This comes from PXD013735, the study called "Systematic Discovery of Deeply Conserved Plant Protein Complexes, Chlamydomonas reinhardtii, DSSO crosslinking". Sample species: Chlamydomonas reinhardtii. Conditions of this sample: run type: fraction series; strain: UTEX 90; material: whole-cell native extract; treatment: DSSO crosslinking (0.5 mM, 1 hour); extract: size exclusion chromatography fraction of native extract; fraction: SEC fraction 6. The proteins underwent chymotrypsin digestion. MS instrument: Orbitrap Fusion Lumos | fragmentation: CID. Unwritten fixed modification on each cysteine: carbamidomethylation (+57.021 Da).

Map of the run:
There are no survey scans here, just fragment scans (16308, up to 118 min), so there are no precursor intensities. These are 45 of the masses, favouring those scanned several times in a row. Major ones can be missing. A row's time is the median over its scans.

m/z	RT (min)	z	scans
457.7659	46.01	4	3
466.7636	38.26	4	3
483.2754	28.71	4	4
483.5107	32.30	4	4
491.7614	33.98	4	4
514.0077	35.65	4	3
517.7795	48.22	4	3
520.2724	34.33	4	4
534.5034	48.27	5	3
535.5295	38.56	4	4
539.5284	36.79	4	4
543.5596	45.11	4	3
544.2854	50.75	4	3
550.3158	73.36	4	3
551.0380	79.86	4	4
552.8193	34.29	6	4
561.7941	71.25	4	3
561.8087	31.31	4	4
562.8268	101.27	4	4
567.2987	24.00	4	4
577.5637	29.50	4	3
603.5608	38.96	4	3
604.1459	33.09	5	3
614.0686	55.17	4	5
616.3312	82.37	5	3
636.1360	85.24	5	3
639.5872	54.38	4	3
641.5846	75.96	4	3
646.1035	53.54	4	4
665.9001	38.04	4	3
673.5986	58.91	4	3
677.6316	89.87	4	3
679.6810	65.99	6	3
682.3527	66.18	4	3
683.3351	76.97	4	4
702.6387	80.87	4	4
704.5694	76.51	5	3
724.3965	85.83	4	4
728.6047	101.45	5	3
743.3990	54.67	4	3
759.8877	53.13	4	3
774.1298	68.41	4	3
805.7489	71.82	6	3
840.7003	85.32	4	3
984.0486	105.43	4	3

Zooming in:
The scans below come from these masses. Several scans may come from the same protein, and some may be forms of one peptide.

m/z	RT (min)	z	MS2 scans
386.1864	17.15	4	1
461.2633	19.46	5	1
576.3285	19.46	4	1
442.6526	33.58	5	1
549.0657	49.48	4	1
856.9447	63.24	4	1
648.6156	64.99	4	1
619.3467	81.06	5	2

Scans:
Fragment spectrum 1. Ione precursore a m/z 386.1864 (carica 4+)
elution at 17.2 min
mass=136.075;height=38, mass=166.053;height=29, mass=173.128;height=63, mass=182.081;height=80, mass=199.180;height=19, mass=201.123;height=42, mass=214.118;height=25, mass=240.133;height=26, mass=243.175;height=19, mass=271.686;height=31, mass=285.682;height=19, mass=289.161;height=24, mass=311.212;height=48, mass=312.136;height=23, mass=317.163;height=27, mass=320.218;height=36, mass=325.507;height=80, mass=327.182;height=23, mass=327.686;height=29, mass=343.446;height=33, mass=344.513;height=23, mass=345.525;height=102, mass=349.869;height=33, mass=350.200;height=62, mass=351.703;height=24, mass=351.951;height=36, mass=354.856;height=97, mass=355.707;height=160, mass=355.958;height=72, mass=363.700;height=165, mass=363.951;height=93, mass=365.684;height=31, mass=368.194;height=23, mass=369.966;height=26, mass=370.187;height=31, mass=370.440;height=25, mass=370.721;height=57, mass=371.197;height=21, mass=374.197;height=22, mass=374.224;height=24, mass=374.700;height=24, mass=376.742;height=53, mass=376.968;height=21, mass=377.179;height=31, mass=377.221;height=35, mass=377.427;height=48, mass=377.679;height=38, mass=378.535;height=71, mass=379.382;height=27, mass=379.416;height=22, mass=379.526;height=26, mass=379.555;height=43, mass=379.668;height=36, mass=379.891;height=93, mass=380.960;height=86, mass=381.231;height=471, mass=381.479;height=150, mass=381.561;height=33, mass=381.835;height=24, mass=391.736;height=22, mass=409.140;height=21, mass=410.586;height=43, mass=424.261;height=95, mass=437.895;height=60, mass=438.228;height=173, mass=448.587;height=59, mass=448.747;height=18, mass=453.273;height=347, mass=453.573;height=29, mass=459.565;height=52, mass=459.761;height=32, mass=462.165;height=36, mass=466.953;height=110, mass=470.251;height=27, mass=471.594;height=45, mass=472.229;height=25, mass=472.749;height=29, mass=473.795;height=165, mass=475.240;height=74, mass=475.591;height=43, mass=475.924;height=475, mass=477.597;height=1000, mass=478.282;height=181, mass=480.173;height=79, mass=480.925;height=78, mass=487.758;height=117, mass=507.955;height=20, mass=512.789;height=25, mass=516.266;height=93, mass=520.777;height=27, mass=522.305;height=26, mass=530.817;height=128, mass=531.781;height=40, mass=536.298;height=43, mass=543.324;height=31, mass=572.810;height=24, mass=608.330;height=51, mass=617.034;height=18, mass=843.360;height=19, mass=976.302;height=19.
Sequence: no confident match

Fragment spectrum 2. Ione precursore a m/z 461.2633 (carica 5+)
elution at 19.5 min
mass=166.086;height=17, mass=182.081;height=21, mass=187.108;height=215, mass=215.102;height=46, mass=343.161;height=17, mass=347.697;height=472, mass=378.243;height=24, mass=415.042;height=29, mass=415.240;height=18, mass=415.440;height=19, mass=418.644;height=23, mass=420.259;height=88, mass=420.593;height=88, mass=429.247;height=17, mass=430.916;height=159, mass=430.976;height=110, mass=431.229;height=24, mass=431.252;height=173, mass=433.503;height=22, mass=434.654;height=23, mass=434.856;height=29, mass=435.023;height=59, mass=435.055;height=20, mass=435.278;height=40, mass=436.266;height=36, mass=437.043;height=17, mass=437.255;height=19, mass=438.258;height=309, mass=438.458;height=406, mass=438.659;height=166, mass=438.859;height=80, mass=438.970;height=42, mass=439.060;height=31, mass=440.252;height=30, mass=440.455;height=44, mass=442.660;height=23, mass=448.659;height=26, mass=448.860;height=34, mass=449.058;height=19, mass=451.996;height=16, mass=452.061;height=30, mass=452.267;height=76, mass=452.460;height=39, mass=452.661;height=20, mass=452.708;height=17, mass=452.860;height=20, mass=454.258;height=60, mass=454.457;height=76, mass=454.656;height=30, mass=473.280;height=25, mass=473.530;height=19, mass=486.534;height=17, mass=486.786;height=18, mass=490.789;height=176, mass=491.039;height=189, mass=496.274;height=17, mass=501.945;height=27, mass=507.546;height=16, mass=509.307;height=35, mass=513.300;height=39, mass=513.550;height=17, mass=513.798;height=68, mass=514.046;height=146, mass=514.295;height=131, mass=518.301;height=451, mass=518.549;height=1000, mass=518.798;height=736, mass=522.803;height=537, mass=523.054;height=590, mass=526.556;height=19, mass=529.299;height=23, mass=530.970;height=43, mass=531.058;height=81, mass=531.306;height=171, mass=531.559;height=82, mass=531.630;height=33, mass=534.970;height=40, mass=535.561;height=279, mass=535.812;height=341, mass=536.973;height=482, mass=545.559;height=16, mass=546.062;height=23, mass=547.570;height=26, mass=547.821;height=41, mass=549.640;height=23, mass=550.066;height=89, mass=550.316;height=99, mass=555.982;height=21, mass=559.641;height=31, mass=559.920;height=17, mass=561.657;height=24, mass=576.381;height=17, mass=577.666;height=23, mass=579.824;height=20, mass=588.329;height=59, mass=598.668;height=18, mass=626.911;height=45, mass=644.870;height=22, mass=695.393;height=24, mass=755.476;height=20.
Sequence: DVQTKKVNTLIRPDGQKKAY (99%)
From: Large ribosomal subunit protein uL23c (CHLRE_06g282500v5, A8J239)
Peak identities:
| m/z | ion |
|---|---|
| 182.08 | y1 |
| 509.31 | y4 |
| 347.70 | y6(2+) |
| 588.33 | y10(2+) |
| 644.87 | y11(2+) |
| 695.39 | y12(2+) |
| 501.95 | y13(3+) |
| 534.97 | y14(3+) |
| 577.67 | y15(3+) |
| 438.26 | y19(5+) |
| 215.10 | b2 |
| 343.16 | b3 |
| 536.97 | b14(3+) |
| 555.98 | b15(3+) |
| 598.67 | b16(3+) |
| 187.11 | a2 |
| 438.46 | y19(5+) iso1 |
| 438.66 | y19(5+) iso2 |
| 438.86 | y19(5+) iso3 |

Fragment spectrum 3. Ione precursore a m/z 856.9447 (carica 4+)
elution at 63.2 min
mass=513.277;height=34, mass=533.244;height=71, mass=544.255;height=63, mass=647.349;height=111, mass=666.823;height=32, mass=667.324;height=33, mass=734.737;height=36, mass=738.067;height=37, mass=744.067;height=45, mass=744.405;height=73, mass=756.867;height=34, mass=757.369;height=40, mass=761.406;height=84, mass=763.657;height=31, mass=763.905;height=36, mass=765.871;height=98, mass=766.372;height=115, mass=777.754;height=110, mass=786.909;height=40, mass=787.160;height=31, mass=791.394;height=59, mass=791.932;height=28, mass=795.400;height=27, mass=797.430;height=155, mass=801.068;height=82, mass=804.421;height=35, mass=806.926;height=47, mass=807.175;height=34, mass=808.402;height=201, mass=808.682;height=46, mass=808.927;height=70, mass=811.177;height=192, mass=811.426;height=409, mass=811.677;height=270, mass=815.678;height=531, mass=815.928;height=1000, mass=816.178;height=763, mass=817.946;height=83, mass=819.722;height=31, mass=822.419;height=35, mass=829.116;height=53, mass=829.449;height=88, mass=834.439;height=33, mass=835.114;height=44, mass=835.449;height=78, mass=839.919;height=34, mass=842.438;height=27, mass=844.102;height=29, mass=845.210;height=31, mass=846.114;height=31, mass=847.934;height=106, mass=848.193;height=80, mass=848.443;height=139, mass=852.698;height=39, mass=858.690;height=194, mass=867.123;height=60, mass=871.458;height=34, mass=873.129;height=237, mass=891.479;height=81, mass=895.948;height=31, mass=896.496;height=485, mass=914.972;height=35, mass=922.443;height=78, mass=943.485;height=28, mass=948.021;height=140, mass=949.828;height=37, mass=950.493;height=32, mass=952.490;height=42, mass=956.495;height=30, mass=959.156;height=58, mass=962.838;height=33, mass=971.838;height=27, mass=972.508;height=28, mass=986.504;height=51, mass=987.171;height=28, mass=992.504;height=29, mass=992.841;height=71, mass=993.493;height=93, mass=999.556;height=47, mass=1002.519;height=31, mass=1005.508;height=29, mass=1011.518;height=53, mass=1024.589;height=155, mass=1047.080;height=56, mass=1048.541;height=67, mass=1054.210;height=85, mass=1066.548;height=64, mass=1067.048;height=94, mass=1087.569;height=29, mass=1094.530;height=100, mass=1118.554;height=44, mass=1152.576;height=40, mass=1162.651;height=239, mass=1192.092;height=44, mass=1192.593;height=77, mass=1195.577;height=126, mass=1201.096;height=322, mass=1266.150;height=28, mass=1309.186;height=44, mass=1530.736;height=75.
Sequence: AGRVEQGVVKPGDEVIFLPTHTTANPCTGKVF (99%)
From: Elongation factor Tu, chloroplastic (CHLRE_12g498600v5, A0A2K3D3E1)
Peak identities:
| m/z | ion |
|---|---|
| 808.40 | y7 |
| 922.44 | y8 |
| 993.49 | y9 |
| 1094.53 | y10 |
| 1195.58 | y11 |
| 666.82 | y12(2+) |
| 1530.74 | y14 |
| 765.87 | y14(2+) |
| 822.42 | y15(2+) |
| 895.95 | y16(2+) |
| 952.49 | y17(2+) |
| 1066.55 | y19(2+) |
| 1152.58 | y21(2+) |
| 1201.10 | y22(2+) |
| 801.07 | y22(3+) |
| 513.28 | b5 |
| 797.43 | b8 |
| 896.50 | b9 |
| 1024.59 | b10 |
| 647.35 | b13(2+) |
| 761.41 | b15(2+) |
| 817.95 | b16(2+) |
| 891.48 | b17(2+) |
| 948.02 | b18(2+) |
| 1047.08 | b20(2+) |
| 744.07 | b21(3+) |
| 777.75 | b22(3+) |
| 811.43 | b23(3+) |
| 835.11 | b24(3+) |
| 1309.19 | b25(2+) |
| 873.13 | b25(3+) |
| 992.50 | b28(3+) |
| 1011.52 | b29(3+) |
| 1054.21 | b30(3+) |
| 756.87 | y14-H2O(2+) |
| 943.49 | y17-H2O(2+) |
| 1192.09 | y22-H2O(2+) |
| 1192.59 | y22-NH3(2+) |
| 852.70 | precursor-NH3(4+) |
| 544.26 | internal PCTGK |
| 667.32 | y12(2+) iso1 |
| 744.41 | b21(3+) iso1 |
| 757.37 | y14-H2O(2+) iso1 |
| 766.37 | y14(2+) iso1 |
| 835.45 | b24(3+) iso1 |
| 992.84 | b28(3+) iso1 |
| 1067.05 | y19(2+) iso1 |

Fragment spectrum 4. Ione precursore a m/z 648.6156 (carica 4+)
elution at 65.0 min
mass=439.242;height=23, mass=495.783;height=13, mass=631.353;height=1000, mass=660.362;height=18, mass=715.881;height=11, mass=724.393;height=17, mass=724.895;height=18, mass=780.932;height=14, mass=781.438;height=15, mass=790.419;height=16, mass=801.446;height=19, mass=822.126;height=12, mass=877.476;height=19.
Sequence: KIVKDFTAQIQTLDIPGEVKKGY (60%) / none of these (40%)
From: Elongation factor Tu, chloroplastic (CHLRE_12g498600v5, A0A2K3D3E1), if the peptide is right
Peak identities:
| m/z | ion |
|---|---|
| 877.48 | y8 |
| 439.24 | y8(2+) |
| 495.78 | y9(2+) |
| 660.36 | y12(2+) |
| 724.39 | y13(2+) |
| 780.93 | y14(2+) |
| 801.45 | b14(2+) |
| 715.88 | y13-NH3(2+) |
| 724.90 | y13(2+) iso1 |
| 781.44 | y14(2+) iso1 |

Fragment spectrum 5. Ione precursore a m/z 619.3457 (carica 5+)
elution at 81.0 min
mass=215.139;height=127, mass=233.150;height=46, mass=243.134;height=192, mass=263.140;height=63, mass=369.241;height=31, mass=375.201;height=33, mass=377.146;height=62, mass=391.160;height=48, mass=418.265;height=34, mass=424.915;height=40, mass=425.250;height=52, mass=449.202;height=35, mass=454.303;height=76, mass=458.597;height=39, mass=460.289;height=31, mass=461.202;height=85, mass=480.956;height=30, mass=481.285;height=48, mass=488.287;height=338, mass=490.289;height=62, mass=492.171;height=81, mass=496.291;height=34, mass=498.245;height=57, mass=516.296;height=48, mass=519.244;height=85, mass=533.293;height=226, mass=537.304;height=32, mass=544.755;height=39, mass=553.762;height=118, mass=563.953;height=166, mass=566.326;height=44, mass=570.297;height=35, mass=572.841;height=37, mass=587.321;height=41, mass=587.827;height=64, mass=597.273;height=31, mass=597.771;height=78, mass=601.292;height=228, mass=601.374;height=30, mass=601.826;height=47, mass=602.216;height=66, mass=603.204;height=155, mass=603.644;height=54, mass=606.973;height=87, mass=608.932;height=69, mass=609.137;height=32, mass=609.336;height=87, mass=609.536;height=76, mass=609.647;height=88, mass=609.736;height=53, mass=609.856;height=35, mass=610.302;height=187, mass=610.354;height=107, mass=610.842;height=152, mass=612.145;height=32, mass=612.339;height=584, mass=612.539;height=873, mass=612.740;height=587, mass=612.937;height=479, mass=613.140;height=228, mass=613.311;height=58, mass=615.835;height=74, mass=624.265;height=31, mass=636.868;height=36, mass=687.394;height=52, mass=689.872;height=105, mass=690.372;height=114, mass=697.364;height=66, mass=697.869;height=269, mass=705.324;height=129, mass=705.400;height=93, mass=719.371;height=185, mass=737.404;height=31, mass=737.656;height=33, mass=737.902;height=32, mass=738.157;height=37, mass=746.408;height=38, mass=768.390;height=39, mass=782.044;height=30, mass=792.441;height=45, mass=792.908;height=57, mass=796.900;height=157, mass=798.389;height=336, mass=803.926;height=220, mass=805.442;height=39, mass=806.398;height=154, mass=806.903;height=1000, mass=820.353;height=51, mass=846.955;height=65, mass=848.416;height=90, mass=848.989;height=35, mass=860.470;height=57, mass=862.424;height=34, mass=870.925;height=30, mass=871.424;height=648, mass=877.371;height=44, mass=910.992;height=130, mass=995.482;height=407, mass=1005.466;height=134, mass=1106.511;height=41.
Sequence: KIVKDFTAQIQTLDIPGEVKKGYSPIGF (90%)
From: Elongation factor Tu, chloroplastic (CHLRE_12g498600v5, A0A2K3D3E1)
Peak identities:
| m/z | ion |
|---|---|
| 689.87 | y13(2+) |
| 746.41 | y14(2+) |
| 803.93 | y15(2+) |
| 860.47 | y16(2+) |
| 910.99 | y17(2+) |
| 516.30 | b9(2+) |
| 572.84 | b10(2+) |
| 636.87 | b11(2+) |
| 424.92 | b11(3+) |
| 687.39 | b12(2+) |
| 458.60 | b12(3+) |
| 496.29 | b13(3+) |
| 737.40 | y14-H2O(2+) |
| 737.90 | y14-NH3(2+) |
| 792.44 | b14-H2O(2+) |
| 848.99 | b15-H2O(2+) |
| 425.25 | b11(3+) iso1 |
| 690.37 | y13(2+) iso1 |

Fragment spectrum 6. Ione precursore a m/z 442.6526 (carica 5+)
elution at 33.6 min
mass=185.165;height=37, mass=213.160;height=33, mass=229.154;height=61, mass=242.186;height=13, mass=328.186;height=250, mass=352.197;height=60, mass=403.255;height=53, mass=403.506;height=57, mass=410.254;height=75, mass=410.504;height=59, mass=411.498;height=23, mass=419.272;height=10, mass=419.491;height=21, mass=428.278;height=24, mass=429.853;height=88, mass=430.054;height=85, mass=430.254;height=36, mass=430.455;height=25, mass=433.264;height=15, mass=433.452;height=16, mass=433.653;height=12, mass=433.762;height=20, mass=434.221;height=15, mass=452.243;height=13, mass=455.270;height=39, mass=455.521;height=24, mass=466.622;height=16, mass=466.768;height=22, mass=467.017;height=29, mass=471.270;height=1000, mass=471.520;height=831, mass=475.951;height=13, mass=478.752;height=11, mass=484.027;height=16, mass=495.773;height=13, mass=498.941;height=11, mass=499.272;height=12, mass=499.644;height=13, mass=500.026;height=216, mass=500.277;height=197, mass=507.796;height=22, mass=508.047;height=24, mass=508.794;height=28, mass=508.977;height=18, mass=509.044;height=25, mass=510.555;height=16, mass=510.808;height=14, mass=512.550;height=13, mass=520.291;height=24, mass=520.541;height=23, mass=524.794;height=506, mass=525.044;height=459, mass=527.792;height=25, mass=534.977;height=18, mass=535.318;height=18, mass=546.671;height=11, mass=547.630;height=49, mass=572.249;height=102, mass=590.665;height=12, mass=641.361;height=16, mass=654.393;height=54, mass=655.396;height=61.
Sequence: IVDLKASKKQIKDAVSRM[Oxidation]Y (90%)
From: Large ribosomal subunit protein uL23c (CHLRE_06g282500v5, A8J239)
Peak identities:
| m/z | ion |
|---|---|
| 572.25 | y4 |
| 452.24 | y11(3+) |
| 547.63 | y14(3+) |
| 213.16 | b2 |
| 328.19 | b3 |
| 546.67 | b15(3+) |
| 185.17 | a2 |
| 429.85 | precursor-CH4SO(5+) |
| 430.05 | precursor-CH4SO(5+) iso1 |
| 430.25 | precursor-CH4SO(5+) iso2 |
| 430.46 | precursor-CH4SO(5+) iso3 |

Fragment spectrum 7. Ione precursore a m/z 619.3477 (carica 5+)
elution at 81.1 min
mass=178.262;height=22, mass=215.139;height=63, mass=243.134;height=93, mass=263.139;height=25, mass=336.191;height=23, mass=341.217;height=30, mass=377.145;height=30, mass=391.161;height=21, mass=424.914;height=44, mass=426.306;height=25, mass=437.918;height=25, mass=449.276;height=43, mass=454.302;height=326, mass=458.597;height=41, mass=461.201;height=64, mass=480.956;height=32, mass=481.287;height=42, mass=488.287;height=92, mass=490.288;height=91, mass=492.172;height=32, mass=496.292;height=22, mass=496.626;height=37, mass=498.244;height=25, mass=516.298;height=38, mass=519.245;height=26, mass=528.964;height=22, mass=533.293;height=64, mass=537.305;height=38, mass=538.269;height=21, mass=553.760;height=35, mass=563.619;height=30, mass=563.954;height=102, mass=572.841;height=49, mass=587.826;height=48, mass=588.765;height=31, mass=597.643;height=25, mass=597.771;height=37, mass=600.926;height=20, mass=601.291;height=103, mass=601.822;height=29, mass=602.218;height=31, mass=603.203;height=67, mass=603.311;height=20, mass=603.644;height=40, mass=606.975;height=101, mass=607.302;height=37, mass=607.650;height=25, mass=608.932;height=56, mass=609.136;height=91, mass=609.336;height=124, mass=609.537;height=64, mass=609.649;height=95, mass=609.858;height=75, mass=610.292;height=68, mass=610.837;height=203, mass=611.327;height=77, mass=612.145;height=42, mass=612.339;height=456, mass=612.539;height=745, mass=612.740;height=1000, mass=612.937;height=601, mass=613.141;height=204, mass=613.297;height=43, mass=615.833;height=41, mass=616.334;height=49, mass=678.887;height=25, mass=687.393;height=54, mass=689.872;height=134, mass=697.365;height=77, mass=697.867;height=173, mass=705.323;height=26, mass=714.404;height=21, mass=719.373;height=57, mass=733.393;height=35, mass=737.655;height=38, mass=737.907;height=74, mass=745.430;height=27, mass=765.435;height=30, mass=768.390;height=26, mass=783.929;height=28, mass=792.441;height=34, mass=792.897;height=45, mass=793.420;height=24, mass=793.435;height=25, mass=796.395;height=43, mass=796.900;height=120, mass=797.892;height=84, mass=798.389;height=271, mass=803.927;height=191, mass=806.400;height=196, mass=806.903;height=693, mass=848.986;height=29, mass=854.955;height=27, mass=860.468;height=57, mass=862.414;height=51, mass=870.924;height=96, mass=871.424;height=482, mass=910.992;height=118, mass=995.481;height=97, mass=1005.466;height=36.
The same precursor as scan 5 and at about the same time. Shared peaks include scan 5's b11(3+), b12(2+), b12(3+), b13(3+), y13(2+), y15(2+), y16(2+) and y17(2+).
Sequence: KIVKDFTAQIQTLDIPGEVKKGYSPIGF (90%)
From: Elongation factor Tu, chloroplastic (CHLRE_12g498600v5, A0A2K3D3E1)
Peak identities:
| m/z | ion |
|---|---|
| 336.19 | y3 |
| 689.87 | y13(2+) |
| 803.93 | y15(2+) |
| 860.47 | y16(2+) |
| 910.99 | y17(2+) |
| 516.30 | b9(2+) |
| 572.84 | b10(2+) |
| 424.91 | b11(3+) |
| 687.39 | b12(2+) |
| 458.60 | b12(3+) |
| 496.29 | b13(3+) |
| 737.91 | y14-NH3(2+) |
| 792.44 | b14-H2O(2+) |
| 848.99 | b15-H2O(2+) |
| 496.63 | b13(3+) iso1 |

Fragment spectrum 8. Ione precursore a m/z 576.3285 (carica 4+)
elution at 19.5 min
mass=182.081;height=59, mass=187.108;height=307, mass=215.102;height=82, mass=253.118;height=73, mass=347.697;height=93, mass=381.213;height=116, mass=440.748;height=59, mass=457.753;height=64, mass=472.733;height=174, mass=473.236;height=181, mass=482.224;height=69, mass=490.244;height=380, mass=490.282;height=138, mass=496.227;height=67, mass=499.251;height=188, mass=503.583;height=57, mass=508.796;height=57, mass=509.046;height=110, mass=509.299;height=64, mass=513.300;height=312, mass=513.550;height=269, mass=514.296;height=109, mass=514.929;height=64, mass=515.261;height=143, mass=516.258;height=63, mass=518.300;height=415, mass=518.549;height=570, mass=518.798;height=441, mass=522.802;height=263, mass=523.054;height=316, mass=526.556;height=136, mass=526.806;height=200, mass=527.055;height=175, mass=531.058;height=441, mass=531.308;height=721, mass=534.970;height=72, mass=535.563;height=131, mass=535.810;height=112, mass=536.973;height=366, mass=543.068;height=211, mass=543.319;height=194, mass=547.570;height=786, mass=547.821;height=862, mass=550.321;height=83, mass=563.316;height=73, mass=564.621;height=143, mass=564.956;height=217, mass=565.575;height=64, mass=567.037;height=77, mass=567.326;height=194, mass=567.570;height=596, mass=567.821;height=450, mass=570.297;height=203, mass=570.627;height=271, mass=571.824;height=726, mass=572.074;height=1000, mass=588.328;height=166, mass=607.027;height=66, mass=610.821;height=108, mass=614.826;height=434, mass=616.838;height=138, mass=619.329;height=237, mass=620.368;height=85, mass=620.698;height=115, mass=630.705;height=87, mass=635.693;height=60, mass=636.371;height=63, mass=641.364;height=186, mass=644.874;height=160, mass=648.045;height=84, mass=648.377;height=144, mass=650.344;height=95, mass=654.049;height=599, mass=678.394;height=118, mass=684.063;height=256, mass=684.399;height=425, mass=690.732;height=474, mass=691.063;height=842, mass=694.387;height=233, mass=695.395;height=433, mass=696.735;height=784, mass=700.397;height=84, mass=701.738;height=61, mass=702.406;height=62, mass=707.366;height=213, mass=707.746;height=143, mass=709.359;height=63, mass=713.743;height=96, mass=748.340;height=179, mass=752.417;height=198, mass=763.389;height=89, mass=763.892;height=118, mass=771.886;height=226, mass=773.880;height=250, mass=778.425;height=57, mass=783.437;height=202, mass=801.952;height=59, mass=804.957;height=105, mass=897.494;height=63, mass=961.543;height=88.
The same neutral mass as scan 2, in a different charge state and at about the same time. Shared peaks include that scan's b2, b14(3+), y1, y6(2+), y10(2+), y11(2+), y12(2+) and y14(3+).
Sequence: DVQTKKVNTLIRPDGQKKAY (99%)
From: Large ribosomal subunit protein uL23c (CHLRE_06g282500v5, A8J239)
Peak identities:
| m/z | ion |
|---|---|
| 182.08 | y1 |
| 253.12 | y2 |
| 381.21 | y3 |
| 694.39 | y6 |
| 347.70 | y6(2+) |
| 588.33 | y10(2+) |
| 644.87 | y11(2+) |
| 695.40 | y12(2+) |
| 752.42 | y13(2+) |
| 801.95 | y14(2+) |
| 534.97 | y14(3+) |
| 620.37 | y16(3+) |
| 654.05 | y17(3+) |
| 696.74 | y18(3+) |
| 522.80 | y18(4+) |
| 547.57 | y19(4+) |
| 215.10 | b2 |
| 700.40 | b6 |
| 804.96 | b14(2+) |
| 536.97 | b14(3+) |
| 897.49 | b16(2+) |
| 961.54 | b17(2+) |
| 641.36 | b17(3+) |
| 684.06 | b18(3+) |
| 707.75 | b19(3+) |
| 187.11 | a2 |
| 571.82 | precursor-H2O(4+) |
| 572.07 | precursor-NH3(4+) |
| 523.05 | y18(4+) iso1 |
| 547.82 | y19(4+) iso1 |
| 620.70 | y16(3+) iso1 |
| 684.40 | b18(3+) iso1 |

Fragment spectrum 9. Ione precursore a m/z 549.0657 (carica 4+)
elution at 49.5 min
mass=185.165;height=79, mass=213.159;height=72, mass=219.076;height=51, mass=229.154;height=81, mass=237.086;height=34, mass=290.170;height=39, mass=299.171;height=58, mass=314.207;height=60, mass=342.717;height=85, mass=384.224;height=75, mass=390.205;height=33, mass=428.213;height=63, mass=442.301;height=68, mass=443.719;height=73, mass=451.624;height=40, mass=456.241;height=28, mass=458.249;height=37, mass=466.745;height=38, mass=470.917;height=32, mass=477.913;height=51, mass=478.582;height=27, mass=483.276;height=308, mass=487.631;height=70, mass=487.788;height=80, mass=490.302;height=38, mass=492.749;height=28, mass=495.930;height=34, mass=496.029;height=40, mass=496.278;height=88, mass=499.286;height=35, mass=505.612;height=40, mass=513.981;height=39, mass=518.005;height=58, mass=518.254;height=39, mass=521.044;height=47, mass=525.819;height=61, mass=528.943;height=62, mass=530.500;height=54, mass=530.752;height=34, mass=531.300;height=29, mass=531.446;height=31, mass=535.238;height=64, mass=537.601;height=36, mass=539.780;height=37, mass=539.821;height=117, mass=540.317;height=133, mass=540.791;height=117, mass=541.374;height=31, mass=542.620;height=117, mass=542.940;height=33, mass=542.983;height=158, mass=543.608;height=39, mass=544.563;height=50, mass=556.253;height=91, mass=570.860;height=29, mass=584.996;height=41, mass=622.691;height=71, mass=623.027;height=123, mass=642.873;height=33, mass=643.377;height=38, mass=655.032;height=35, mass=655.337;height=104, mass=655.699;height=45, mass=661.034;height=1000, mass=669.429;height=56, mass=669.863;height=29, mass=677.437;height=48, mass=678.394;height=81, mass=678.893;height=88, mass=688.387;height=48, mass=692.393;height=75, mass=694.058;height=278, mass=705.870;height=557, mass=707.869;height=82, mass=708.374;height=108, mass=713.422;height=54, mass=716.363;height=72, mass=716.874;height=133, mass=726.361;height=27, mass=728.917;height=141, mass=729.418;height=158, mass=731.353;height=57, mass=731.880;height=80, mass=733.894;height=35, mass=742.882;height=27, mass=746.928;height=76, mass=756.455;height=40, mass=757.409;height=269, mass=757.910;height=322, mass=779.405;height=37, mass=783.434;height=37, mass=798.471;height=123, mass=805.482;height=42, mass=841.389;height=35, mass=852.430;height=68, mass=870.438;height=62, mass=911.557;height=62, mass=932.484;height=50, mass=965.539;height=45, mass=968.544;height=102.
Sequence: IVDLKASKKQIKDAVSRMY (90%)
From: Large ribosomal subunit protein uL23c (CHLRE_06g282500v5, A8J239)
Peak identities:
| m/z | ion |
|---|---|
| 556.25 | y4 |
| 726.36 | y6 |
| 841.39 | y7 |
| 669.86 | y11(2+) |
| 585.00 | y15(3+) |
| 622.69 | y16(3+) |
| 661.03 | y17(3+) |
| 496.03 | y17(4+) |
| 694.06 | y18(3+) |
| 213.16 | b2 |
| 451.62 | b12(3+) |
| 185.17 | a2 |
| 544.56 | precursor-H2O(4+) |
| 496.28 | y17(4+) iso1 |
| 623.03 | y16(3+) iso1 |

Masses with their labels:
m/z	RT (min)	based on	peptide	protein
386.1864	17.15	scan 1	unknown	-
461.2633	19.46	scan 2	DVQTKKVNTLIRPDGQKKAY	Large ribosomal subunit protein uL23c (A8J239)
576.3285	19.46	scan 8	DVQTKKVNTLIRPDGQKKAY	Large ribosomal subunit protein uL23c (A8J239)
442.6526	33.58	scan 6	IVDLKASKKQIKDAVSRM[Oxidation]Y	Large ribosomal subunit protein uL23c (A8J239)
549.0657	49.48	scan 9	IVDLKASKKQIKDAVSRMY	Large ribosomal subunit protein uL23c (A8J239)
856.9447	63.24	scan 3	AGRVEQGVVKPGDEVIFLPTHTTANPCTGKVF	Elongation factor Tu, chloroplastic (A0A2K3D3E1)
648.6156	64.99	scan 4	KIVKDFTAQIQTLDIPGEVKKGY (uncertain)	Elongation factor Tu, chloroplastic (A0A2K3D3E1), if the peptide is right
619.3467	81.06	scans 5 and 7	KIVKDFTAQIQTLDIPGEVKKGYSPIGF	Elongation factor Tu, chloroplastic (A0A2K3D3E1)

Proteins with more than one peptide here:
- Scans 2, 6, 8 and 9: 2 peptides of Large ribosomal subunit protein uL23c (CHLRE_06g282500v5, A8J239). These scans cover residues 90-128 of its 147 residues.
- Scans 3, 5 and 7: 2 peptides of Elongation factor Tu, chloroplastic (CHLRE_12g498600v5, A0A2K3D3E1). These scans cover residues 316-347 and 393-420 of its 502 residues. Scan 4 may belong here too.